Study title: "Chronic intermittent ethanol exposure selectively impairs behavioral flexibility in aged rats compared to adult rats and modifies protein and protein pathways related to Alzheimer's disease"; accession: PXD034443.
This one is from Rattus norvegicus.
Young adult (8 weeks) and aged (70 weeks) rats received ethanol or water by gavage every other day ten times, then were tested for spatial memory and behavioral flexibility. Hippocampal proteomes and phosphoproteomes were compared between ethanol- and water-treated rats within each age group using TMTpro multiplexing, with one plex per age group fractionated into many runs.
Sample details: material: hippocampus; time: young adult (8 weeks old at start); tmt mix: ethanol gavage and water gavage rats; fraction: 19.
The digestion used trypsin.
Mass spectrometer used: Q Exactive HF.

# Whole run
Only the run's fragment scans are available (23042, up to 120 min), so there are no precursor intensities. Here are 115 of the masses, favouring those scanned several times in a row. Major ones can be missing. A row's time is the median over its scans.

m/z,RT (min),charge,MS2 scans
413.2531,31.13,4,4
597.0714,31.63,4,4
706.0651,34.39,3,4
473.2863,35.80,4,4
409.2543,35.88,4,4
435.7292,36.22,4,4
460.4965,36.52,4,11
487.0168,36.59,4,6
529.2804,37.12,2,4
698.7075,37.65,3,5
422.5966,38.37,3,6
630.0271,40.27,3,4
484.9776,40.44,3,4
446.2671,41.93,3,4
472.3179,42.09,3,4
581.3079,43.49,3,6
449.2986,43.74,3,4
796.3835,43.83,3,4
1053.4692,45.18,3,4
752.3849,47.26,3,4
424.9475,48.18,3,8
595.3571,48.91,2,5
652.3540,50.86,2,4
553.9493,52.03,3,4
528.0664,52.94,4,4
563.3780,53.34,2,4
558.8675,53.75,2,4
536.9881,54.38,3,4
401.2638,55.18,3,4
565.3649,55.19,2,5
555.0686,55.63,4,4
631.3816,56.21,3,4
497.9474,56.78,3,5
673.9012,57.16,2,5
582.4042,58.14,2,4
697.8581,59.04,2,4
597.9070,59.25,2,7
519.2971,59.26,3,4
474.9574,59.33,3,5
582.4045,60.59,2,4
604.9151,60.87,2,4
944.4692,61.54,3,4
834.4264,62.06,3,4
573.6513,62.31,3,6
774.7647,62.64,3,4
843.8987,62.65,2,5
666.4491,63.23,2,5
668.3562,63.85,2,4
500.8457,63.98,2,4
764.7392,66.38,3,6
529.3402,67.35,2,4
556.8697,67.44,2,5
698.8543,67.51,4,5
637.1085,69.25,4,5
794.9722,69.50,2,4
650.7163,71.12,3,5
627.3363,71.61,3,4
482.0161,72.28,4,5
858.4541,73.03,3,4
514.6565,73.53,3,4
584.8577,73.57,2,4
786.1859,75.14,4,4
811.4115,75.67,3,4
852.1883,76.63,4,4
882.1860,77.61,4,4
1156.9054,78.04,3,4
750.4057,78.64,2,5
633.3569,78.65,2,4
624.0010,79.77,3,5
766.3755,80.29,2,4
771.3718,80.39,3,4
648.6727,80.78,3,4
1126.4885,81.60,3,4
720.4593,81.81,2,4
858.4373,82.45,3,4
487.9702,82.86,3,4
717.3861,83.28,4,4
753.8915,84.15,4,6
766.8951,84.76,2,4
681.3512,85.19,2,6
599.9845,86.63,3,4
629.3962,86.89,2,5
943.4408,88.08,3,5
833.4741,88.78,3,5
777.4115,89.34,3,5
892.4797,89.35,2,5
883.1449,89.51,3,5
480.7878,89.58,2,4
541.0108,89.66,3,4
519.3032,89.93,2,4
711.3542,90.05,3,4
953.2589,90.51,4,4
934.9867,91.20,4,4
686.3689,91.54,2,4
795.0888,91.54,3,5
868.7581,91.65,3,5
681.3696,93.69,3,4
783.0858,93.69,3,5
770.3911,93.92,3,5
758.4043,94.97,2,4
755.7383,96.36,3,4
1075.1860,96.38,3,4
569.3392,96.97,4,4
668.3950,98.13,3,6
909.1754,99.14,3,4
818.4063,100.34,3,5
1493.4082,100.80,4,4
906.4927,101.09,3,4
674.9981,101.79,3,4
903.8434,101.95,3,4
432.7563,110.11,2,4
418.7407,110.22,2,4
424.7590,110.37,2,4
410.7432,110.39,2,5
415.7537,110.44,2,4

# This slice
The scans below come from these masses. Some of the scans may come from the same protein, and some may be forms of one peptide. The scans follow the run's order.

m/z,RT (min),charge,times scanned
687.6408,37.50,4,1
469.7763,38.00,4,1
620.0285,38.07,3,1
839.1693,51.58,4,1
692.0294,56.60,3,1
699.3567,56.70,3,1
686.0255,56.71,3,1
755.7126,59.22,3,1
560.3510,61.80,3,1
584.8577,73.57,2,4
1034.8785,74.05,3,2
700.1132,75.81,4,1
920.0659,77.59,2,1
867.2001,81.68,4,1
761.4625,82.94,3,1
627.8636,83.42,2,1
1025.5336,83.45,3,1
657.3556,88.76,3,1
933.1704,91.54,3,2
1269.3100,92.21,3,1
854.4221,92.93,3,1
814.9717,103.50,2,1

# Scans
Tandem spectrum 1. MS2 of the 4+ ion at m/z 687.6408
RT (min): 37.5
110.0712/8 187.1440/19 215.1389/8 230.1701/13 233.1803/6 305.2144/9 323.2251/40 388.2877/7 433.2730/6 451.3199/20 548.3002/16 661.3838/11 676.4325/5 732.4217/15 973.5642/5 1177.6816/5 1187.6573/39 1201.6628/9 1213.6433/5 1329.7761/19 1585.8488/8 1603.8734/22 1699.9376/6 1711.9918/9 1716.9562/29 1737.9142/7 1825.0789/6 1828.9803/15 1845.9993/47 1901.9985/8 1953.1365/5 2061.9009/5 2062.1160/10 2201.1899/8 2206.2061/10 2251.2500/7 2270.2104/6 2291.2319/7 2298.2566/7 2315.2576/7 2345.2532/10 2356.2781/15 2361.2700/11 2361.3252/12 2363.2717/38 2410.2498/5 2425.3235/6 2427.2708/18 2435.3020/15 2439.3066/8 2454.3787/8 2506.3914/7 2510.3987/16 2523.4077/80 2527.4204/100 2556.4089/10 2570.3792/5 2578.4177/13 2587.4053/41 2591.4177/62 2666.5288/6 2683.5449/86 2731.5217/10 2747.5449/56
Top hit: not identified

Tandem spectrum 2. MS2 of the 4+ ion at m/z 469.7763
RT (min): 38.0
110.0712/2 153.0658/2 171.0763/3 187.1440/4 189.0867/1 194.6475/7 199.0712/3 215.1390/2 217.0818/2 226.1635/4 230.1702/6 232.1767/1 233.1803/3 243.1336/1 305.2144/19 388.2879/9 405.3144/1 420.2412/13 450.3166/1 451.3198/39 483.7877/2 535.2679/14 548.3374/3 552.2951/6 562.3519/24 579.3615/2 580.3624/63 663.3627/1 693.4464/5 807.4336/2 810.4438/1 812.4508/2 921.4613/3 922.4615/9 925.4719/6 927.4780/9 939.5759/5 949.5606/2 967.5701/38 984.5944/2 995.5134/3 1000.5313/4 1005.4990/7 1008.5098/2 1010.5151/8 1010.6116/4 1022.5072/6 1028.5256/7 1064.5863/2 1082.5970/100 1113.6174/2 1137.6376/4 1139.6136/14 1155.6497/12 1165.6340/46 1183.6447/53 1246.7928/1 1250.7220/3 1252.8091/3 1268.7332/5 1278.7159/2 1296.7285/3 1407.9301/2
Top hit: [TMTpro]-DDK[TMTpro]DTIEK[TMTpro] [very high]
Source protein: Ras-related C3 botulinum toxin substrate 1 (Rac1, Q6RUV5)
Assignments: {"y1+": 451.3198, "y1++": 226.1635, "y2+": 580.3624, "y3+": 693.4464, "b1+": 420.2412, "b2+": 535.2679, "b3+": 967.5701, "b4+": 1082.5970, "b5+": 1183.6447, "b6+": 1296.7285, "y2-H2O+": 562.3519, "b3-H2O+": 949.5606, "b4-H2O+": 1064.5863, "b5-H2O+": 1165.6340, "b6-H2O+": 1278.7159, "a3+": 939.5759, "a5+": 1155.6497, "a6+": 1268.7332, "int(TI-CO)": 187.1440, "int(DT-CO)": 189.0867, "int(DT-H2O)": 199.0712, "int(TI)": 215.1390, "int(DT)": 217.0818, "int(IE)": 243.1336, "int(DK[TMTpro])": 548.3374, "int(DK[TMTpro]D)": 663.3627, "whole tag": 305.2144}

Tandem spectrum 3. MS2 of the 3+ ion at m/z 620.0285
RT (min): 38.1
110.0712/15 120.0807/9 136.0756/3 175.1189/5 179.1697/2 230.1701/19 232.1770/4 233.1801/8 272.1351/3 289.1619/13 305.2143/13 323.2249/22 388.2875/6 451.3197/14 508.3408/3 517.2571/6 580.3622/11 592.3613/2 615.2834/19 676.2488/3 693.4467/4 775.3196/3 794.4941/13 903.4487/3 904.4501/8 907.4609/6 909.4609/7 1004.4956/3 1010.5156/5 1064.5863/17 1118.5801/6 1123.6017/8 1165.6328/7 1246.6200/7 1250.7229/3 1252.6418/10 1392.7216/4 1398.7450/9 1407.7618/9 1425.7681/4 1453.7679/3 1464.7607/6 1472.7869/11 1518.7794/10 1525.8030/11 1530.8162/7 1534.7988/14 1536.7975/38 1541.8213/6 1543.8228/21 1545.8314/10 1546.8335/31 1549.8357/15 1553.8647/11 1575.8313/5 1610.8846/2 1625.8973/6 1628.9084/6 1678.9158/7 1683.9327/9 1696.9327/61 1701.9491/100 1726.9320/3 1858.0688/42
Top hit: [TMTpro]-D[Dehydrated]DK[TMTpro]DTIEK[TMTpro] [very low]; alternatively [TMTpro]-DD[Dehydrated]K[TMTpro]DTIEK[TMTpro] [very low]
Source protein: Ras-related C3 botulinum toxin substrate 1 (Rac1, Q6RUV5), if the peptide is right
Assignments, taking the likeliest candidate: {"y1+": 451.3197, "y2+": 580.3622, "y3+": 693.4467, "y4+": 794.4941, "b2+": 517.2571, "b4+": 1064.5863, "b5+": 1165.6328, "b7+": 1407.7618, "parent+": 1858.0688, "whole tag": 305.2143}

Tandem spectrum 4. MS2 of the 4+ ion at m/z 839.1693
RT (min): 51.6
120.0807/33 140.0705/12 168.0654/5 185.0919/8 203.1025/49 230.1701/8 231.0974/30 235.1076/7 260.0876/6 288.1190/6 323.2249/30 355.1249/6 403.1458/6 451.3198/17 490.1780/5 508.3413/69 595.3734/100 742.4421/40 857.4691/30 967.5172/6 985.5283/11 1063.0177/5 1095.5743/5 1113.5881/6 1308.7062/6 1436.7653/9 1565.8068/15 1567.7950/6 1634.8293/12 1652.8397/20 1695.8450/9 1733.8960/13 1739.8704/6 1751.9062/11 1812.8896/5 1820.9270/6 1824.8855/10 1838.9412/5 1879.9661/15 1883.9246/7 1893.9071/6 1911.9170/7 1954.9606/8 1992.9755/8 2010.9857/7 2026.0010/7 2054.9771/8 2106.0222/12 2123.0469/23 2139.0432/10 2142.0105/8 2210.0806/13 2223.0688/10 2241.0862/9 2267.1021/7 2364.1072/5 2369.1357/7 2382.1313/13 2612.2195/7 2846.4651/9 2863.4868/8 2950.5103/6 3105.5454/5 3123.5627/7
Top hit: [TMTpro]-TEGDSPAAALSPQMHQESVQQDFSGK[TMTpro] [high]
Source protein: Ankyrin 2 (Ank2, F1M5N3)
Assignments: {"y1+": 451.3198, "y2+": 508.3413, "y3+": 595.3734, "y4+": 742.4421, "y5+": 857.4691, "y6+": 985.5283, "y7+": 1113.5881, "y13+": 1824.8855, "b17+": 2054.9771, "b18+": 2142.0105, "b19+": 2241.0862, "b20+": 2369.1357, "b22+": 2612.2195, "y6-H2O+": 967.5172, "y7-H2O+": 1095.5743, "b19-H2O+": 2223.0688, "int(SP)": 185.0919, "int(FS)": 235.1076, "int(GDS)": 260.0876, "imm F": 120.0807}

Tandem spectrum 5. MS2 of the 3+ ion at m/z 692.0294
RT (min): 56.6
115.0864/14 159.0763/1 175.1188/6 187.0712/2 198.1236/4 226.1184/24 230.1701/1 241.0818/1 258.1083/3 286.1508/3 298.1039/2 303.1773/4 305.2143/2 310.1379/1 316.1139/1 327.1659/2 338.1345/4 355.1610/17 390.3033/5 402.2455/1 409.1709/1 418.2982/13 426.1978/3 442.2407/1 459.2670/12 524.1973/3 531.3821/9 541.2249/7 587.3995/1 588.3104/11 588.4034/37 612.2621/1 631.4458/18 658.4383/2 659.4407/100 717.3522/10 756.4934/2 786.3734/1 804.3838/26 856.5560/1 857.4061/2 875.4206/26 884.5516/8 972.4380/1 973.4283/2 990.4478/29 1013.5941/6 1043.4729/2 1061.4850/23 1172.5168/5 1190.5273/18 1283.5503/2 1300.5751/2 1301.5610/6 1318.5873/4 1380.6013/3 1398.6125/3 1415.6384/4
Top hit: [TMTpro]-LLGAPQEADASEEGVQR [very high]
Source protein: Cystatin-C (Cst3, P14841)
Assignments: {"y1+": 175.1188, "y2+": 303.1773, "y3+": 402.2455, "y4+": 459.2670, "y5+": 588.3104, "y6+": 717.3522, "y7+": 804.3838, "y8+": 875.4206, "y9+": 990.4478, "y10+": 1061.4850, "y11+": 1190.5273, "y12+": 1318.5873, "y13+": 1415.6384, "b1+": 418.2982, "b2+": 531.3821, "b3+": 588.4034, "b4+": 659.4407, "b5+": 756.4934, "b6+": 884.5516, "b7+": 1013.5941, "y2-NH3+": 286.1508, "y4-NH3+": 442.2407, "y7-H2O+": 786.3734, "y8-H2O+": 857.4061, "y9-H2O+": 972.4380, "y9-NH3+": 973.4283, "y10-H2O+": 1043.4729, "y11-H2O+": 1172.5168, "y12-H2O+": 1300.5751, "y12-NH3+": 1301.5610, "y13-NH3+": 1398.6125, "a1+": 390.3033, "a4+": 631.4458, "a6+": 856.5560, "int(AS)": 159.0763, "int(AD)": 187.0712, "int(PQ-CO)": 198.1236, "int(PQ)": 226.1184, "int(QE)": 258.1083, "int(EAD-H2O)": 298.1039, "int(EAD)": 316.1139, "int(PQE)": 355.1610, "int(APQE)": 426.1978, "int(PQEAD)": 541.2249, "int(PQEADA)": 612.2621, "whole tag": 305.2143}

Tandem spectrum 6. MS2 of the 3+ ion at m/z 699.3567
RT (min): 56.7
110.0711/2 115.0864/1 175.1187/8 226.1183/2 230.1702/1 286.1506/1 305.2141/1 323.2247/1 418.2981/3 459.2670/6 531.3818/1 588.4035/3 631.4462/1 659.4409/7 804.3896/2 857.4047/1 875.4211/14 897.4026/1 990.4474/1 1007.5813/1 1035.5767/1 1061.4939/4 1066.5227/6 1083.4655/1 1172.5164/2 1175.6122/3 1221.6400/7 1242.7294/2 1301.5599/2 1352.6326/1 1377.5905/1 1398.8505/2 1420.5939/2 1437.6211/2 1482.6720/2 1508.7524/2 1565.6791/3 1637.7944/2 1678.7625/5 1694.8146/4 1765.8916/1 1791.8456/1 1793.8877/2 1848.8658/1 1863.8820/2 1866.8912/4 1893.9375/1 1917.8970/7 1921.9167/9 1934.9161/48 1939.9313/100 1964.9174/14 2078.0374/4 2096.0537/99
Relative to scan 5, this peptide measures about 21.98 Da heavier. The peaks in common include scan 5's b3+, b4+, y1+, y4+, y7+, y8+, y9+ and y10+. Moved by the same mass: scan 5's b7+ to 1035.5767, y13+ to 1437.6211.
Top hit: [TMTpro]-LLGAPQEADASEEGVQR plus a sodium ion in place of a proton (+21.982 Da), site not determined [high]
Source protein: Cystatin-C (Cst3, P14841)
Assignments: {"y1+": 175.1187, "y4+": 459.2670, "y7+": 804.3896, "y8+": 875.4211, "y9+": 990.4474, "y10+": 1061.4939, "y13+": 1437.6211, "y15+": 1565.6791, "y16+": 1678.7625, "b1+": 418.2981, "b2+": 531.3818, "b3+": 588.4035, "b4+": 659.4409, "b7+": 1035.5767, "b9+": 1221.6400, "b12+": 1508.7524, "b13+": 1637.7944, "b14+": 1694.8146, "b15+": 1793.8877, "y2-NH3+": 286.1506, "y8-H2O+": 857.4047, "y13-NH3+": 1420.5939, "a4+": 631.4462, "a7+": 1007.5813, "a15+": 1765.8916, "parent+": 2096.0537, "int(GAP)": 226.1183, "whole tag": 305.2141}

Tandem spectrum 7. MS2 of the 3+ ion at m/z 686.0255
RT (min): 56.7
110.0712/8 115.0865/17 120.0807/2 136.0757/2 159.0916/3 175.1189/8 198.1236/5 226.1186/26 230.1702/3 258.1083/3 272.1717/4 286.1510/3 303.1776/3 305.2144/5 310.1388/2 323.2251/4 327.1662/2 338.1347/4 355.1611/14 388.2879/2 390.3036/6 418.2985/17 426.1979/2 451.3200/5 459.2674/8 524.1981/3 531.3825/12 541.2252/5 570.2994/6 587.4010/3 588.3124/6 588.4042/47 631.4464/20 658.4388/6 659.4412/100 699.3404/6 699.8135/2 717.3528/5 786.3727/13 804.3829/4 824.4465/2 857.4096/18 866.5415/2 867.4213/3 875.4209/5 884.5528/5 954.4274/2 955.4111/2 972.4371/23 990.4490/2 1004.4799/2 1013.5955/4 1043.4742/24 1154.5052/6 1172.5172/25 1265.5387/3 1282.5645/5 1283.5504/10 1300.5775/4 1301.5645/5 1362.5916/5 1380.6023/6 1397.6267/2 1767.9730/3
Top hit: unknown

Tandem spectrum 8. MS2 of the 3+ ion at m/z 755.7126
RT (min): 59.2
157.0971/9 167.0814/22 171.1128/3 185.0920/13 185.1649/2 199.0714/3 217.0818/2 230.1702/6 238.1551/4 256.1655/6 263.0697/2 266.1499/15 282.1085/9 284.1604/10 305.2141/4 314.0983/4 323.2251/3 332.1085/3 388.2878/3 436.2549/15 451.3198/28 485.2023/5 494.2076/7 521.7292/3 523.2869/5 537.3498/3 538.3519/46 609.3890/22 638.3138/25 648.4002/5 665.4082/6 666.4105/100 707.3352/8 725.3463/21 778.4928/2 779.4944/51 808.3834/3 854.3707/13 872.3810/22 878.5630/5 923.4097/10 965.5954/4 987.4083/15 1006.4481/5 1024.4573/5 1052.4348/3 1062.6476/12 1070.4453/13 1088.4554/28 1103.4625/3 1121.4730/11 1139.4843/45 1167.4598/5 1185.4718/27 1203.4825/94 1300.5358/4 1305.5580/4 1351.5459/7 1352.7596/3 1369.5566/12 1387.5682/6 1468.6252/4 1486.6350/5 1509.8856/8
Top hit: [TMTpro]-MSDSM[Oxidation]DTDPSVLGASK[TMTpro] [very high]
Source protein: Ras-related protein Rab-3B (Rab3b, Q63941)
Assignments: {"y1+": 451.3198, "y2+": 538.3519, "y3+": 609.3890, "y4+": 666.4105, "y5+": 779.4944, "y6+": 878.5630, "y7+": 965.5954, "y8+": 1062.6476, "b1+": 436.2549, "b2+": 523.2869, "b3+": 638.3138, "b4+": 725.3463, "b5+": 872.3810, "b6+": 987.4083, "b7+": 1088.4554, "b8+": 1203.4825, "b9+": 1300.5358, "b10+": 1387.5682, "b11+": 1486.6350, "y4-H2O+": 648.4002, "b4-H2O+": 707.3352, "b5-CH4SO+": 808.3834, "b5-H2O+": 854.3707, "b6-CH4SO+": 923.4097, "b7-CH4SO+": 1024.4573, "b7-H2O+": 1070.4453, "b8-CH4SO+": 1139.4843, "b8-H2O+": 1185.4718, "b10-H2O+": 1369.5566, "b11-H2O+": 1468.6252, "int(PS-CO)": 157.0971, "int(PS-H2O)": 167.0814, "int(LG)": 171.1128, "int(PS)": 185.0920, "int(DT-H2O)": 199.0714, "int(DT)": 217.0818, "int(M[Oxidation]D)": 263.0697, "int(PSV-H2O)": 266.1499, "int(PSV)": 284.1604, "int(DTD-H2O)": 314.0983, "int(DTD)": 332.1085, "whole tag": 305.2141}

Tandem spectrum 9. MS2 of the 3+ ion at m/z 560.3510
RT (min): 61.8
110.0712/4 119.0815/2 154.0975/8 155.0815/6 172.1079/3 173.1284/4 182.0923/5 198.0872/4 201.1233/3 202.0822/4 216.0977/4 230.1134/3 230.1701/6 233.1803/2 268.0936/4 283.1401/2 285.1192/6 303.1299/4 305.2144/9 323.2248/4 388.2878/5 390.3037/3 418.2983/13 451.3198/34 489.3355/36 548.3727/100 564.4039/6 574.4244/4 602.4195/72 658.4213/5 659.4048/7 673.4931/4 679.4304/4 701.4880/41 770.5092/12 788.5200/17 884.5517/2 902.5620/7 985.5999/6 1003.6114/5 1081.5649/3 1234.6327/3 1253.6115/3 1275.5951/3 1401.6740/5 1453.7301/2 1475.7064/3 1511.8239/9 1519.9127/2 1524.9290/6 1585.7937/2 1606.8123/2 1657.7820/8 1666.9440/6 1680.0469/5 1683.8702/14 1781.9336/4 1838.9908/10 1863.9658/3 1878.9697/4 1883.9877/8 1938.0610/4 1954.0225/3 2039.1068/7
Top hit: [TMTpro]-LALVSNTQPK[TMTpro] [very high]
Source protein: SKI3 subunit of superkiller complex (Skic3, D3ZL50)
Assignments: {"y1+": 451.3198, "y2+": 548.3727, "b1+": 418.2983, "b2+": 489.3355, "b3+": 602.4195, "b4+": 701.4880, "b5+": 788.5200, "b6+": 902.5620, "b7+": 1003.6114, "y3-H2O+": 658.4213, "y3-NH3+": 659.4048, "b5-H2O+": 770.5092, "b6-H2O+": 884.5517, "b7-H2O+": 985.5999, "a1+": 390.3037, "a3+": 574.4244, "a4+": 673.4931, "int(NT-H2O)": 198.0872, "int(SN)": 202.0822, "int(NT)": 216.0977, "int(TQ)": 230.1134, "int(SNT-H2O)": 285.1192, "int(SNT)": 303.1299, "whole tag": 305.2144}

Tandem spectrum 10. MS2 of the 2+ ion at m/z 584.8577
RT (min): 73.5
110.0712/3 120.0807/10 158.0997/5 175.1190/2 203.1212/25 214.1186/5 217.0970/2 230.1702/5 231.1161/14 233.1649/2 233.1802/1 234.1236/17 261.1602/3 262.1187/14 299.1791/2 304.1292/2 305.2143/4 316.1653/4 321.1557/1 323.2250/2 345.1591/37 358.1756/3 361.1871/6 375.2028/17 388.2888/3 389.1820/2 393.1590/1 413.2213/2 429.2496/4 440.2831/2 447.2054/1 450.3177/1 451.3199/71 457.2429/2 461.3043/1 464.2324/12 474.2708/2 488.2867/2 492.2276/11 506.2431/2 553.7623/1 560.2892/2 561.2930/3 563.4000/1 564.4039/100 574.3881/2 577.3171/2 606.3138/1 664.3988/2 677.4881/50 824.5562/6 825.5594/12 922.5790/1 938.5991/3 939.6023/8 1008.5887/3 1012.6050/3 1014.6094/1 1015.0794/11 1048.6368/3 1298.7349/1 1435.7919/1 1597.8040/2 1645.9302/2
Top hit: MVNFLLK[TMTpro] [high]
Source protein: Ankyrin 2 (Ank2, F1M5N3)
Assignments: {"y1+": 451.3199, "y2+": 564.4039, "y3+": 677.4881, "y4+": 824.5562, "y5+": 938.5991, "b2+": 231.1161, "b3+": 345.1591, "b4+": 492.2276, "a2+": 203.1212, "a4+": 464.2324, "int(VN)": 214.1186, "int(FL-CO)": 233.1649, "int(NF-CO)": 234.1236, "int(FL)": 261.1602, "int(NF)": 262.1187, "int(VNF)": 361.1871, "int(NFL)": 375.2028, "int(VNFL)": 474.2708, "int(NFLL)": 488.2867, "imm F": 120.0807, "whole tag": 305.2143}

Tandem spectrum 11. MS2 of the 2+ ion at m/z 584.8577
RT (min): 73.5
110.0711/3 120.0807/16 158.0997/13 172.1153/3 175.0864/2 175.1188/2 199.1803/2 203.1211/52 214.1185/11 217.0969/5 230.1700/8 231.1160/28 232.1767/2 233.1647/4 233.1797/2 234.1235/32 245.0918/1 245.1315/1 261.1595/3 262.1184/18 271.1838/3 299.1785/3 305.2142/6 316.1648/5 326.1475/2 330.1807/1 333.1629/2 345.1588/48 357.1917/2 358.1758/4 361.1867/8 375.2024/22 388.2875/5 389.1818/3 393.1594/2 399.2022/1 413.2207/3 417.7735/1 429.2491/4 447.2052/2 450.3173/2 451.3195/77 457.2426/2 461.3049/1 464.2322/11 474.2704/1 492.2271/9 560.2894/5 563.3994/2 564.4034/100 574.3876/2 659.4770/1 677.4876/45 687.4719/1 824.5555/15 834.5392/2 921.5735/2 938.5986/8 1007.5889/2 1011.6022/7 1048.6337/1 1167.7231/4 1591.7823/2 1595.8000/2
Same precursor as scan 10 and at about the same time. The peaks in common include scan 10's b2+, b3+, b4+, y1+, y2+, y3+, y4+ and y5+.
Top hit: MVNFLLK[TMTpro] [very high]
Source protein: Ankyrin 2 (Ank2, F1M5N3)
Assignments: {"y1+": 451.3195, "y2+": 564.4034, "y3+": 677.4876, "y4+": 824.5555, "y5+": 938.5986, "b2+": 231.1160, "b3+": 345.1588, "b4+": 492.2271, "y3-H2O+": 659.4770, "y5-NH3+": 921.5735, "a2+": 203.1211, "a4+": 464.2322, "int(VN)": 214.1185, "int(FL-CO)": 233.1647, "int(NF-CO)": 234.1235, "int(FL)": 261.1595, "int(NF)": 262.1184, "int(VNF)": 361.1867, "int(NFL)": 375.2024, "int(VNFL)": 474.2704, "imm F": 120.0807, "whole tag": 305.2142}

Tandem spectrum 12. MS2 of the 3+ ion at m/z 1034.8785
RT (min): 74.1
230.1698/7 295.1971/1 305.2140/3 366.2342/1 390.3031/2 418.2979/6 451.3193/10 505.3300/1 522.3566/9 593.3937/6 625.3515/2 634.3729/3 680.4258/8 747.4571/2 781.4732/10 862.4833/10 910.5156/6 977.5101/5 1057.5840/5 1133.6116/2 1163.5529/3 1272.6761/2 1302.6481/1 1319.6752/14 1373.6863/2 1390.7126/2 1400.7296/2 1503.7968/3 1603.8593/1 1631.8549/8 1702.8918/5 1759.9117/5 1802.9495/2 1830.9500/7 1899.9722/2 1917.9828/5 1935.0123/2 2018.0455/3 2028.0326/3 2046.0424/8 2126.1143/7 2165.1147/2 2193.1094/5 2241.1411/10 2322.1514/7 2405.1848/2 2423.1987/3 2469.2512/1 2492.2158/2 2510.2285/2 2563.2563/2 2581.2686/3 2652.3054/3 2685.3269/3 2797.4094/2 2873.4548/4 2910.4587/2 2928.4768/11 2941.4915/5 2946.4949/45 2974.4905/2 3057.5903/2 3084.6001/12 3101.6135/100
Top hit: [TMTpro]-LSELDDRADALQAGASQFETSAAK[TMTpro] [very high]
Source protein: Vesicle-associated membrane protein 3 (Vamp3, P63025) (or a close relative)
Assignments: {"y1+": 451.3193, "y2+": 522.3566, "y3+": 593.3937, "y4+": 680.4258, "y5+": 781.4732, "y6+": 910.5156, "y7+": 1057.5840, "y9+": 1272.6761, "y11+": 1400.7296, "y18+": 2126.1143, "y19+": 2241.1411, "y21+": 2469.2512, "y23+": 2685.3269, "b1+": 418.2979, "b2+": 505.3300, "b3+": 634.3729, "b4+": 747.4571, "b5+": 862.4833, "b6+": 977.5101, "b7+": 1133.6116, "b9+": 1319.6752, "b10+": 1390.7126, "b11+": 1503.7968, "b12+": 1631.8549, "b13+": 1702.8918, "b14+": 1759.9117, "b15+": 1830.9500, "b16+": 1917.9828, "b17+": 2046.0424, "b18+": 2193.1094, "b19+": 2322.1514, "b20+": 2423.1987, "b21+": 2510.2285, "b22+": 2581.2686, "b23+": 2652.3054, "b9-NH3+": 1302.6481, "b10-NH3+": 1373.6863, "b16-H2O+": 1899.9722, "b17-H2O+": 2028.0326, "b20-H2O+": 2405.1848, "b21-H2O+": 2492.2158, "b22-H2O+": 2563.2563, "a1+": 390.3031, "a12+": 1603.8593, "a15+": 1802.9495, "a17+": 2018.0455, "a18+": 2165.1147, "whole tag": 305.2140}

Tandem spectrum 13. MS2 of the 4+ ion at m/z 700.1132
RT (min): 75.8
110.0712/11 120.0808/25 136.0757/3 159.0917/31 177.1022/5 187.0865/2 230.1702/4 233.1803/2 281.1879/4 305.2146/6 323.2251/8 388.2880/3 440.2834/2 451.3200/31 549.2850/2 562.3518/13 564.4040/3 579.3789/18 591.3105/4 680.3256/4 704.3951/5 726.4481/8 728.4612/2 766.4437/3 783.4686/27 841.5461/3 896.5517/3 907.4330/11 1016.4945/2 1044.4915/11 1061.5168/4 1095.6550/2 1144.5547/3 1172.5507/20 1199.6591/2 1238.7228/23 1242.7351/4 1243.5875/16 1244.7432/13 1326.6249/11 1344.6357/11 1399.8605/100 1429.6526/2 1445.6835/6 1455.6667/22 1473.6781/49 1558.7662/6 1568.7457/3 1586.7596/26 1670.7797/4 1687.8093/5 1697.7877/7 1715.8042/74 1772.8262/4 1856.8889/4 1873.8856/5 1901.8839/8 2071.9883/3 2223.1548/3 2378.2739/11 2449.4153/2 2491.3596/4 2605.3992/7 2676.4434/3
Top hit: [TMTpro]-EDESAAHQATEIEWLGFQK[TMTpro] [very high]
Source protein: Ermin (Ermn, Q5RJL0)
Assignments: {"y1+": 451.3200, "y2+": 579.3789, "y3+": 726.4481, "y4+": 783.4686, "y5+": 896.5517, "b2+": 549.2850, "b6+": 907.4330, "b7+": 1044.4915, "b8+": 1172.5507, "b9+": 1243.5875, "b10+": 1344.6357, "b11+": 1473.6781, "b12+": 1586.7596, "b13+": 1715.8042, "b14+": 1901.8839, "b16+": 2071.9883, "y2-NH3+": 562.3518, "y4-NH3+": 766.4437, "b10-H2O+": 1326.6249, "b11-H2O+": 1455.6667, "b12-H2O+": 1568.7457, "b13-H2O+": 1697.7877, "a7+": 1016.4945, "a8+": 1144.5547, "a11+": 1445.6835, "a12+": 1558.7662, "a13+": 1687.8093, "a14+": 1873.8856, "imm H": 110.0712, "imm F": 120.0808, "imm W": 159.0917, "whole tag": 305.2146}

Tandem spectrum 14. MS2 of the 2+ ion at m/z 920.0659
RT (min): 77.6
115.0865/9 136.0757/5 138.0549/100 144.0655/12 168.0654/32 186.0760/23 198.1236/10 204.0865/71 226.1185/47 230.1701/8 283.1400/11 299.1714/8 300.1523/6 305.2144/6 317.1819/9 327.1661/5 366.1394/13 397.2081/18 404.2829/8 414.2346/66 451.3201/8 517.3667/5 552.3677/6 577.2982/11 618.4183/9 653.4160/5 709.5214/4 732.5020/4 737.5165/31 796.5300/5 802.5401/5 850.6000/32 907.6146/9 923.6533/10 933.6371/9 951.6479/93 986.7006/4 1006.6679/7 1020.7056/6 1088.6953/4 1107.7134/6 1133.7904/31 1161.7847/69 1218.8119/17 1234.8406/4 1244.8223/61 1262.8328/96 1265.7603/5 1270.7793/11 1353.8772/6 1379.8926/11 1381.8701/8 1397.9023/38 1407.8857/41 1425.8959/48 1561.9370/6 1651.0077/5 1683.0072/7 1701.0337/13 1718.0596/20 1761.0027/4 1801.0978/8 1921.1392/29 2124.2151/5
Top hit: [TMTpro]-K[TMTpro]LTPITYPQGL [very high]
Source protein: Ras-related C3 botulinum toxin substrate 1 (Rac1, Q6RUV5)
Assignments: {"y3+": 317.1819, "y4+": 414.2346, "y5+": 577.2982, "b1+": 737.5165, "b2+": 850.6000, "b3+": 951.6479, "b5+": 1161.7847, "b6+": 1262.8328, "b7+": 1425.8959, "b9+": 1651.0077, "y3-H2O+": 299.1714, "y3-NH3+": 300.1523, "y4-NH3+": 397.2081, "b3-H2O+": 933.6371, "b6-H2O+": 1244.8223, "b7-H2O+": 1407.8857, "a1+": 709.5214, "a3+": 923.6533, "a5+": 1133.7904, "a6+": 1234.8406, "a7+": 1397.9023, "int(PQ-CO)": 198.1236, "int(PQ)": 226.1185, "int(PQG)": 283.1400, "imm Y": 136.0757, "whole tag": 305.2144}

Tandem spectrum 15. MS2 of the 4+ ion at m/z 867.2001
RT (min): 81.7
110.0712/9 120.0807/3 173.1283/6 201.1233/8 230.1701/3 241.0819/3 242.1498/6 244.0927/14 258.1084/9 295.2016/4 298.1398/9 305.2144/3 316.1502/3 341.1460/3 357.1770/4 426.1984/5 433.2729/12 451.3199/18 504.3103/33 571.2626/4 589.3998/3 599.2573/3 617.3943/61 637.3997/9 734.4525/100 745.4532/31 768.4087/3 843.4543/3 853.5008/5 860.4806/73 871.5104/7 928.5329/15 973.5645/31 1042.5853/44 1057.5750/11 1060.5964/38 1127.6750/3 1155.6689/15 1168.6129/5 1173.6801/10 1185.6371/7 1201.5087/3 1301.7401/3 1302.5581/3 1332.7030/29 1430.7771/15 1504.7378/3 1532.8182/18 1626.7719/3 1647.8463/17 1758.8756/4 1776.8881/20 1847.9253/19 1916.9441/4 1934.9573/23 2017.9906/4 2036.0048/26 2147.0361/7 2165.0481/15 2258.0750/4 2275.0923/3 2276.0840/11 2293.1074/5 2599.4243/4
Top hit: [TMTpro]-QAIQDLSLQETSAEDTVFQEGHPWK[TMTpro] [very high]
Source protein: Ermin (Ermn, Q5RJL0)
Assignments: {"y1+": 451.3199, "y2+": 637.3997, "y3+": 734.4525, "y4+": 871.5104, "y5+": 928.5329, "y6+": 1057.5750, "y7+": 1185.6371, "y8+": 1332.7030, "y10+": 1532.8182, "y11+": 1647.8463, "y12+": 1776.8881, "y13+": 1847.9253, "y14+": 1934.9573, "y15+": 2036.0048, "y16+": 2165.0481, "y17+": 2293.1074, "b1+": 433.2729, "b2+": 504.3103, "b3+": 617.3943, "b4+": 745.4532, "b5+": 860.4806, "b6+": 973.5645, "b7+": 1060.5964, "b8+": 1173.6801, "b9+": 1301.7401, "b10+": 1430.7771, "y4-H2O+": 853.5008, "y7-NH3+": 1168.6129, "y12-H2O+": 1758.8756, "y16-H2O+": 2147.0361, "y17-H2O+": 2275.0923, "y17-NH3+": 2276.0840, "b5-NH3+": 843.4543, "b7-H2O+": 1042.5853, "b8-H2O+": 1155.6689, "b15-NH3+": 1916.9441, "b16-NH3+": 2017.9906, "a3+": 589.3998, "int(LS-CO)": 173.1283, "int(LS)": 201.1233, "int(IQ)": 242.1498, "int(QD)": 244.0927, "int(QE)": 258.1084, "int(DLS-H2O)": 298.1398, "int(DLS)": 316.1502, "int(IQD)": 357.1770, "imm H": 110.0712, "imm F": 120.0807, "whole tag": 305.2144}

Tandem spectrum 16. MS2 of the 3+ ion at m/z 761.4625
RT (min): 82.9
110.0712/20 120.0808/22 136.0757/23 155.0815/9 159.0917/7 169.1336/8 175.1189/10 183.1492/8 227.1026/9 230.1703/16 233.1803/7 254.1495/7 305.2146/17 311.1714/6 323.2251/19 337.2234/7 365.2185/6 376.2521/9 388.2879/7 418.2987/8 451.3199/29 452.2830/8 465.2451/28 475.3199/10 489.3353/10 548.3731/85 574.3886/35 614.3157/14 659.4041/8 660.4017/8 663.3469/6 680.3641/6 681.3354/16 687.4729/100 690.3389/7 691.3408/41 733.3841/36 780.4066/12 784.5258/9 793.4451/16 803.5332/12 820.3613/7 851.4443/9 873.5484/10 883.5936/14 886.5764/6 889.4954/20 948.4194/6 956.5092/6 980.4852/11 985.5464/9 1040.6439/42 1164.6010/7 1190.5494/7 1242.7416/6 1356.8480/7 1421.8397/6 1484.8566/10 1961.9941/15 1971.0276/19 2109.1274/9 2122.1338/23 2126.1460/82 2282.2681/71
Top hit: [TMTpro]-GLVLPVGGSSAPGPLQPK[TMTpro] [very high]
Source protein: Mediator of RNA polymerase II transcription subunit 25 (Med25, A0A8I6AJG1)
Assignments: {"y1+": 451.3199, "y2+": 548.3731, "y5+": 886.5764, "y7+": 1040.6439, "b2+": 475.3199, "b3+": 574.3886, "b4+": 687.4729, "b5+": 784.5258, "b6+": 883.5936, "b11+": 1242.7416, "y3-NH3+": 659.4041, "int(PVG)": 254.1495, "int(PVGG)": 311.1714, "int(PGPL)": 365.2185, "whole tag": 305.2146}

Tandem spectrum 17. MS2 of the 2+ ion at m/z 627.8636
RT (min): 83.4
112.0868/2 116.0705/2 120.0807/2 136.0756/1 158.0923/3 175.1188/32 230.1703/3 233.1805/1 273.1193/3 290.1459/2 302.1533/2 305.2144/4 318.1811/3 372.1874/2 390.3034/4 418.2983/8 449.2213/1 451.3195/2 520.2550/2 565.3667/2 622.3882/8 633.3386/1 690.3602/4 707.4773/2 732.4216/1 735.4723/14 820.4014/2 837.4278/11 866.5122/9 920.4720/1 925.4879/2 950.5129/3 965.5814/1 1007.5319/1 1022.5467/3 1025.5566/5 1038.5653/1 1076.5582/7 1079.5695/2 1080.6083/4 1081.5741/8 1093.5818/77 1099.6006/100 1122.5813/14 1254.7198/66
Top hit: [TMTpro]-IFGLMVDR [very high]
Source protein: Ankyrin 2 (Ank2, F1M5N3)
Assignments: {"y1+": 175.1188, "y2+": 290.1459, "y4+": 520.2550, "y5+": 633.3386, "y6+": 690.3602, "y7+": 837.4278, "b1+": 418.2983, "b2+": 565.3667, "b3+": 622.3882, "b4+": 735.4723, "b5+": 866.5122, "b6+": 965.5814, "b7+": 1080.6083, "y1-NH3+": 158.0923, "y2-NH3+": 273.1193, "y3-NH3+": 372.1874, "y7-NH3+": 820.4014, "a1+": 390.3034, "a4+": 707.4773, "parent+": 1254.7198, "int(GLM)": 302.1533, "int(FGL)": 318.1811, "int(FGLM)": 449.2213, "imm R-NH3": 112.0868, "imm F": 120.0807, "whole tag": 305.2144}

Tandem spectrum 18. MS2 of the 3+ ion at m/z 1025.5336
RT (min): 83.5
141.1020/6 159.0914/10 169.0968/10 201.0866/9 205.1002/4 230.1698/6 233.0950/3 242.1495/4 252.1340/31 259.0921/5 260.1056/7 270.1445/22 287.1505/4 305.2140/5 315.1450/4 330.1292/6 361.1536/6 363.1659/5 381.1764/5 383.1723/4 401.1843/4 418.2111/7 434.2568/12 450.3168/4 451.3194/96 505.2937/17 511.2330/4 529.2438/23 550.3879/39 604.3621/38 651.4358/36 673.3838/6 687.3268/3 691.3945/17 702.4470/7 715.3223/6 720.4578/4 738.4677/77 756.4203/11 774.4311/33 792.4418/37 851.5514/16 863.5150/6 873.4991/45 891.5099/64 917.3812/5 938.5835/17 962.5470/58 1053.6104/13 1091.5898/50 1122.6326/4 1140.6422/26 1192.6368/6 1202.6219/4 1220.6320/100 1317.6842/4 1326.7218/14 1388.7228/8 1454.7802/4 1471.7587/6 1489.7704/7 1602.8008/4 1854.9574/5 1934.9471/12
Top hit: [TMTpro]-EAVSTVAEEPATMQWSDSLSTVK[TMTpro] [very high]
Source protein: Ankyrin 2 (Ank2, F1M5N3)
Assignments: {"y1+": 451.3194, "y2+": 550.3879, "y3+": 651.4358, "y4+": 738.4677, "y5+": 851.5514, "y6+": 938.5835, "y7+": 1053.6104, "y8+": 1140.6422, "y9+": 1326.7218, "y10+": 1454.7802, "y14+": 1854.9574, "b1+": 434.2568, "b2+": 505.2937, "b3+": 604.3621, "b4+": 691.3945, "b5+": 792.4418, "b6+": 891.5099, "b7+": 962.5470, "b8+": 1091.5898, "b9+": 1220.6320, "b10+": 1317.6842, "b11+": 1388.7228, "b12+": 1489.7704, "b15+": 1934.9471, "y4-H2O+": 720.4578, "y8-H2O+": 1122.6326, "b4-H2O+": 673.3838, "b5-H2O+": 774.4311, "b6-H2O+": 873.4991, "b9-H2O+": 1202.6219, "b12-H2O+": 1471.7587, "b13-H2O+": 1602.8008, "a6+": 863.5150, "a9+": 1192.6368, "int(PA-CO)": 141.1020, "int(PA)": 169.0968, "int(AE)": 201.0866, "int(TM-CO)": 205.1002, "int(TM)": 233.0950, "int(PAT-H2O)": 252.1340, "int(EE)": 259.0921, "int(MQ)": 260.1056, "int(PAT)": 270.1445, "int(QW-CO)": 287.1505, "int(QW)": 315.1450, "int(AEE)": 330.1292, "int(TMQ)": 361.1536, "int(PATM)": 401.1843, "int(PATMQ)": 529.2438, "int(PATMQW)": 715.3223, "imm W": 159.0914, "whole tag": 305.2140}

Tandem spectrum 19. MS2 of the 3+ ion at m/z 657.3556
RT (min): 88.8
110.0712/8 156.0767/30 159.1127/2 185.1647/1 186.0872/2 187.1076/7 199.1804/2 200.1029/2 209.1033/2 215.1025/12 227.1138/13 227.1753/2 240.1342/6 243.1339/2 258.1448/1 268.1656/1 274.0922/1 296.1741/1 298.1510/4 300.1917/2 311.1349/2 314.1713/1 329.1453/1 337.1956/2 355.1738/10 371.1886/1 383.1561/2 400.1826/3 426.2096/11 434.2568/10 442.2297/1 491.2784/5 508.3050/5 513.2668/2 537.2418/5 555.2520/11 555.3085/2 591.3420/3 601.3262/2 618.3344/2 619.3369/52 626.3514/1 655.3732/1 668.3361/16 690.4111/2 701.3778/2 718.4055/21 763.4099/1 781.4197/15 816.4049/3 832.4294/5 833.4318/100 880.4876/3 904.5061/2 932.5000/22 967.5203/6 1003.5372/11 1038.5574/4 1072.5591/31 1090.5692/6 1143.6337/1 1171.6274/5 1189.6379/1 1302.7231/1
Top hit: [TMTpro]-EGQVDVASVLLEAGAAH [very high]
Source protein: Ankyrin 2 (Ank2, F1M5N3)
Assignments: {"y1+": 156.0767, "y2+": 227.1138, "y3+": 298.1510, "y4+": 355.1738, "y5+": 426.2096, "y6+": 555.2520, "y7+": 668.3361, "y8+": 781.4197, "y9+": 880.4876, "y10+": 967.5203, "y11+": 1038.5574, "b1+": 434.2568, "b2+": 491.2784, "b3+": 619.3369, "b4+": 718.4055, "b5+": 833.4318, "b6+": 932.5000, "b7+": 1003.5372, "b8+": 1090.5692, "b9+": 1189.6379, "b10+": 1302.7231, "y2-H2O+": 209.1033, "y6-H2O+": 537.2418, "y8-H2O+": 763.4099, "b3-H2O+": 601.3262, "b4-NH3+": 701.3778, "b5-NH3+": 816.4049, "b8-H2O+": 1072.5591, "b9-H2O+": 1171.6274, "a3+": 591.3420, "a4+": 690.4111, "a6+": 904.5061, "int(SV-CO)": 159.1127, "int(GQ)": 186.0872, "int(SV)": 187.1076, "int(LL-CO)": 199.1804, "int(AGA)": 200.1029, "int(VD)": 215.1025, "int(LL)": 227.1753, "int(VAS-H2O)": 240.1342, "int(LE)": 243.1339, "int(VAS)": 258.1448, "int(SVL)": 300.1917, "int(VDV)": 314.1713, "int(EAGA)": 329.1453, "int(GQVD)": 400.1826, "int(QVDV)": 442.2297, "imm H": 110.0712}

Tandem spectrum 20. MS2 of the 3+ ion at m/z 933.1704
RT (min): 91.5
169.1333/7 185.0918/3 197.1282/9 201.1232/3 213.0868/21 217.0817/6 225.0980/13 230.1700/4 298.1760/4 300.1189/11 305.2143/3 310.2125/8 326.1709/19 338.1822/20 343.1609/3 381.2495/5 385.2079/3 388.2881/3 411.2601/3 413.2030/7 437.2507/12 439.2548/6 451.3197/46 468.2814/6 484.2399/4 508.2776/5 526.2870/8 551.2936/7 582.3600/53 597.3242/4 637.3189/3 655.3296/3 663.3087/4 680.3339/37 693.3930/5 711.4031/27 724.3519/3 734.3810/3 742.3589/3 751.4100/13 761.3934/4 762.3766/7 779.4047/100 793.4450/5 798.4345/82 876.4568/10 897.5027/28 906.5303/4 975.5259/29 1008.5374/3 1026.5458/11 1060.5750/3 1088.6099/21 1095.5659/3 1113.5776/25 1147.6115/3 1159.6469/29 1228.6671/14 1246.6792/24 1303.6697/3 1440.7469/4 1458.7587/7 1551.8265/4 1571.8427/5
Top hit: SHLVNEVPVLASPDLLSEVSEMK[TMTpro] [very high]
Source protein: Ankyrin 2 (Ank2, F1M5N3)
Assignments: {"y1+": 451.3197, "y2+": 582.3600, "y3+": 711.4031, "y4+": 798.4345, "y5+": 897.5027, "y6+": 1026.5458, "y7+": 1113.5776, "y11+": 1551.8265, "b2+": 225.0980, "b3+": 338.1822, "b4+": 437.2507, "b5+": 551.2936, "b6+": 680.3339, "b7+": 779.4047, "b8+": 876.4568, "b9+": 975.5259, "b10+": 1088.6099, "b11+": 1159.6469, "b12+": 1246.6792, "b14+": 1458.7587, "b15+": 1571.8427, "y3-H2O+": 693.3930, "y6-H2O+": 1008.5374, "y7-H2O+": 1095.5659, "b6-NH3+": 663.3087, "b7-H2O+": 761.3934, "b7-NH3+": 762.3766, "b12-H2O+": 1228.6671, "b14-H2O+": 1440.7469, "a7+": 751.4100, "int(VP-CO)": 169.1333, "int(SP)": 185.0918, "int(VP)": 197.1282, "int(LS)": 201.1232, "int(PD)": 213.0868, "int(SE)": 217.0817, "int(SPD)": 300.1189, "int(PVL)": 310.2125, "int(EVP)": 326.1709, "int(VNE)": 343.1609, "int(PVLA)": 381.2495, "int(SPDL)": 413.2030, "int(PDLL)": 439.2548, "int(PVLAS)": 468.2814, "int(PDLLS)": 526.2870, "int(PDLLSE)": 655.3296, "whole tag": 305.2143}

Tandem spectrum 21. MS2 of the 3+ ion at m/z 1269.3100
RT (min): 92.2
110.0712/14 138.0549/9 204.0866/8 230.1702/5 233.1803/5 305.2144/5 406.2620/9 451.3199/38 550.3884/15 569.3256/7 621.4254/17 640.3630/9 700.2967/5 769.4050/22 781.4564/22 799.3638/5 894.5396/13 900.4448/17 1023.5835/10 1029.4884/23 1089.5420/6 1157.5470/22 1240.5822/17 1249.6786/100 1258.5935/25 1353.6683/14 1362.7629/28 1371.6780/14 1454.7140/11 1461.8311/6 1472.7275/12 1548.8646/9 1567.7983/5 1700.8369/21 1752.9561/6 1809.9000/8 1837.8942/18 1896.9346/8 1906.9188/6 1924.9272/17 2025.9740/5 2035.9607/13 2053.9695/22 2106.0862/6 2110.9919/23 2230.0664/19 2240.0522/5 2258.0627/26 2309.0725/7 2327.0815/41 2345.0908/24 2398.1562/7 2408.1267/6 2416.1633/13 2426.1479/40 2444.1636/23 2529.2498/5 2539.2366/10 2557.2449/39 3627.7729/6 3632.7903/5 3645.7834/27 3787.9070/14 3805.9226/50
Top hit: [TMTpro]-TYAEMEQTITLDHSEGFSVLPEELC[Carbamidomethyl]AVK[TMTpro] [very high]
Source protein: Ankyrin 2 (Ank2, F1M5N3)
Assignments: {"y1+": 451.3199, "y2+": 550.3884, "y3+": 621.4254, "y4+": 781.4564, "y5+": 894.5396, "y6+": 1023.5835, "y8+": 1249.6786, "y9+": 1362.7629, "y10+": 1461.8311, "y11+": 1548.8646, "y13+": 1752.9561, "y16+": 2106.0862, "b1+": 406.2620, "b2+": 569.3256, "b3+": 640.3630, "b4+": 769.4050, "b5+": 900.4448, "b6+": 1029.4884, "b7+": 1157.5470, "b8+": 1258.5935, "b9+": 1371.6780, "b10+": 1472.7275, "b12+": 1700.8369, "b13+": 1837.8942, "b14+": 1924.9272, "b15+": 2053.9695, "b16+": 2110.9919, "b17+": 2258.0627, "b18+": 2345.0908, "b19+": 2444.1636, "b20+": 2557.2449, "b8-H2O+": 1240.5822, "b9-H2O+": 1353.6683, "b10-H2O+": 1454.7140, "b11-H2O+": 1567.7983, "b14-H2O+": 1906.9188, "b15-H2O+": 2035.9607, "b17-H2O+": 2240.0522, "b18-H2O+": 2327.0815, "b19-H2O+": 2426.1479, "b20-H2O+": 2539.2366, "a13+": 1809.9000, "a14+": 1896.9346, "a15+": 2025.9740, "a17+": 2230.0664, "a19+": 2416.1633, "a20+": 2529.2498, "parent+": 3805.9226, "int(PEELC[Carbamidomethyl]A)": 700.2967, "imm H": 110.0712, "whole tag": 305.2144}

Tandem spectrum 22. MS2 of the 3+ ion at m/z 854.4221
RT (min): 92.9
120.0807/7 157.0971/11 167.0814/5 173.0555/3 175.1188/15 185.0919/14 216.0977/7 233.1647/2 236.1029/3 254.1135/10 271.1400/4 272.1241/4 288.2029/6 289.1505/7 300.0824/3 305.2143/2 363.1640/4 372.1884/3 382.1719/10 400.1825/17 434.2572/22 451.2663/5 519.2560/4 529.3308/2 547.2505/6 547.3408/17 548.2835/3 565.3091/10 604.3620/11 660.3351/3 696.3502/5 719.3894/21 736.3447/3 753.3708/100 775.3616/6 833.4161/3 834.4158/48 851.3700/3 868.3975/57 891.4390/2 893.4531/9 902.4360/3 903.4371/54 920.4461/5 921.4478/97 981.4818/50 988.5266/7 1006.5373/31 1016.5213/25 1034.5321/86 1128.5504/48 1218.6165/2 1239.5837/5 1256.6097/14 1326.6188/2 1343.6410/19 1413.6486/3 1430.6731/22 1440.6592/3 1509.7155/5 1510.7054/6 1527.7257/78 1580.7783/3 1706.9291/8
Top hit: [TMTpro]-ELGDDSLPSSQFLDGMNYLR [very high]
Source protein: Ankyrin 2 (Ank2, F1M5N3)
Assignments: {"y1+": 175.1188, "y2+": 288.2029, "y3+": 451.2663, "y4+": 565.3091, "y5+": 696.3502, "y6+": 753.3708, "y7+": 868.3975, "y8+": 981.4818, "y9+": 1128.5504, "y10+": 1256.6097, "y11+": 1343.6410, "y12+": 1430.6731, "y13+": 1527.7257, "b1+": 434.2572, "b2+": 547.3408, "b3+": 604.3620, "b4+": 719.3894, "b5+": 834.4158, "b6+": 921.4478, "b7+": 1034.5321, "b9+": 1218.6165, "b12+": 1580.7783, "y4-NH3+": 548.2835, "y6-NH3+": 736.3447, "y7-NH3+": 851.3700, "y10-NH3+": 1239.5837, "y11-NH3+": 1326.6188, "y12-NH3+": 1413.6486, "y13-H2O+": 1509.7155, "y13-NH3+": 1510.7054, "b2-H2O+": 529.3308, "b6-H2O+": 903.4371, "b7-H2O+": 1016.5213, "a6+": 893.4531, "a7+": 1006.5373, "int(PS-CO)": 157.0971, "int(PS-H2O)": 167.0814, "int(GD)": 173.0555, "int(PS)": 185.0919, "int(SQ)": 216.0977, "int(PSS-H2O)": 254.1135, "int(PSS)": 272.1241, "int(SQF)": 363.1640, "int(PSSQ)": 400.1825, "int(PSSQF)": 547.2505, "int(PSSQFL)": 660.3351, "imm F": 120.0807, "whole tag": 305.2143}

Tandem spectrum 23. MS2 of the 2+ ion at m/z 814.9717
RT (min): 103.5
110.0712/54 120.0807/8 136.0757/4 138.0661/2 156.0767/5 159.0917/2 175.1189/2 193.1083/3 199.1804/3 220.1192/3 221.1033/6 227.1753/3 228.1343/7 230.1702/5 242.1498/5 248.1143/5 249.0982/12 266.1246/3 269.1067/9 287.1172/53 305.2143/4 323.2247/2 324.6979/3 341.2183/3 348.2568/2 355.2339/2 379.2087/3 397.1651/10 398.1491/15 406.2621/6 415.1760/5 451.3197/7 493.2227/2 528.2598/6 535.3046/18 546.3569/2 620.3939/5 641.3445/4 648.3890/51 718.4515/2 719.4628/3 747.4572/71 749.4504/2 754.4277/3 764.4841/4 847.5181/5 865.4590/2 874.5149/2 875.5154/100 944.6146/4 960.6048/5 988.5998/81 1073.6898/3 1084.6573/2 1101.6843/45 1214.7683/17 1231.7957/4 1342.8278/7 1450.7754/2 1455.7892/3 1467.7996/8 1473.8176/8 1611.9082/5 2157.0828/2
Top hit: [TMTpro]-TEIVQLLLQHM [very high]
Source protein: Ankyrin 2 (Ank2, F1M5N3)
Assignments: {"y2+": 287.1172, "y3+": 415.1760, "y4+": 528.2598, "y5+": 641.3445, "y6+": 754.4277, "b1+": 406.2621, "b2+": 535.3046, "b3+": 648.3890, "b4+": 747.4572, "b5+": 875.5154, "b6+": 988.5998, "b7+": 1101.6843, "b8+": 1214.7683, "b9+": 1342.8278, "y2-H2O+": 269.1067, "y3-H2O+": 397.1651, "y3-NH3+": 398.1491, "y7-NH3+": 865.4590, "b7-NH3+": 1084.6573, "a3+": 620.3939, "a4+": 719.4628, "a5+": 847.5181, "a6+": 960.6048, "a7+": 1073.6898, "int(LL-CO)": 199.1804, "int(LL)": 227.1753, "int(VQ)": 228.1343, "int(QL)": 242.1498, "int(QH)": 266.1246, "int(IVQ)": 341.2183, "int(QLL)": 355.2339, "int(LQH)": 379.2087, "imm H": 110.0712, "whole tag": 305.2143}

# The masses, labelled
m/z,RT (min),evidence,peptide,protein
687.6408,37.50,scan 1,unassigned,-
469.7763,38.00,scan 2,[TMTpro]-DDK[TMTpro]DTIEK[TMTpro],Rac1
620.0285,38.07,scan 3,[TMTpro]-D[Dehydrated]DK[TMTpro]DTIEK[TMTpro] (only a guess),"Rac1, if the peptide is right"
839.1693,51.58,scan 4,[TMTpro]-TEGDSPAAALSPQMHQESVQQDFSGK[TMTpro],Ank2
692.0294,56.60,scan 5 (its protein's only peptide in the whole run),[TMTpro]-LLGAPQEADASEEGVQR,Cst3 (rests on one peptide)
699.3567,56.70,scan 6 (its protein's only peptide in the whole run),[TMTpro]-LLGAPQEADASEEGVQR + a sodium ion in place of a proton (+21.982 Da) (site open),Cst3 (rests on one peptide)
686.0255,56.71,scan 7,unassigned,-
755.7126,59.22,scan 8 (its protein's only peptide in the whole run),[TMTpro]-MSDSM[Oxidation]DTDPSVLGASK[TMTpro],Rab3b (rests on one peptide)
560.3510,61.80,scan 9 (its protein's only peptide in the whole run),[TMTpro]-LALVSNTQPK[TMTpro],Skic3 (rests on one peptide)
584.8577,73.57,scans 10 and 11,MVNFLLK[TMTpro],Ank2
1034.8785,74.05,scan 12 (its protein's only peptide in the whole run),[TMTpro]-LSELDDRADALQAGASQFETSAAK[TMTpro],Vamp3 (or a close relative) (rests on one peptide)
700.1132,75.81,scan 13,[TMTpro]-EDESAAHQATEIEWLGFQK[TMTpro],Ermn
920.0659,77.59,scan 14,[TMTpro]-K[TMTpro]LTPITYPQGL,Rac1
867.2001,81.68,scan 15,[TMTpro]-QAIQDLSLQETSAEDTVFQEGHPWK[TMTpro],Ermn
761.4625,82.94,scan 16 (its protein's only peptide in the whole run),[TMTpro]-GLVLPVGGSSAPGPLQPK[TMTpro],Med25 (rests on one peptide)
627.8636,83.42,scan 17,[TMTpro]-IFGLMVDR,Ank2
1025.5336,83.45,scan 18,[TMTpro]-EAVSTVAEEPATMQWSDSLSTVK[TMTpro],Ank2
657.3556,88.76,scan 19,[TMTpro]-EGQVDVASVLLEAGAAH,Ank2
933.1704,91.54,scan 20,SHLVNEVPVLASPDLLSEVSEMK[TMTpro],Ank2
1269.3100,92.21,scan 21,[TMTpro]-TYAEMEQTITLDHSEGFSVLPEELC[Carbamidomethyl]AVK[TMTpro],Ank2
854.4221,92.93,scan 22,[TMTpro]-ELGDDSLPSSQFLDGMNYLR,Ank2
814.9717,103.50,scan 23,[TMTpro]-TEIVQLLLQHM,Ank2

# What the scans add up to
- Scans 2 and 14: 2 peptides of Ras-related C3 botulinum toxin substrate 1 (Rac1, Q6RUV5). These scans cover residues 121-128 and 133-143 of its 192 residues. Scan 3 may belong here too.
- Scans 4, 10, 11, 17, 18, 19, 20, 21, 22 and 23: 9 peptides of Ankyrin 2 (Ank2, F1M5N3). These scans cover residues 506-516, 536-552, 739-745, 865-884, 1452-1474, 3025-3032, 3175-3197, 3618-3645 and 3684-3709 of its 4017 residues.
- Scans 13 and 15: 2 peptides of Ermin (Ermn, Q5RJL0). These scans cover residues 91-115 and 142-160 of its 282 residues.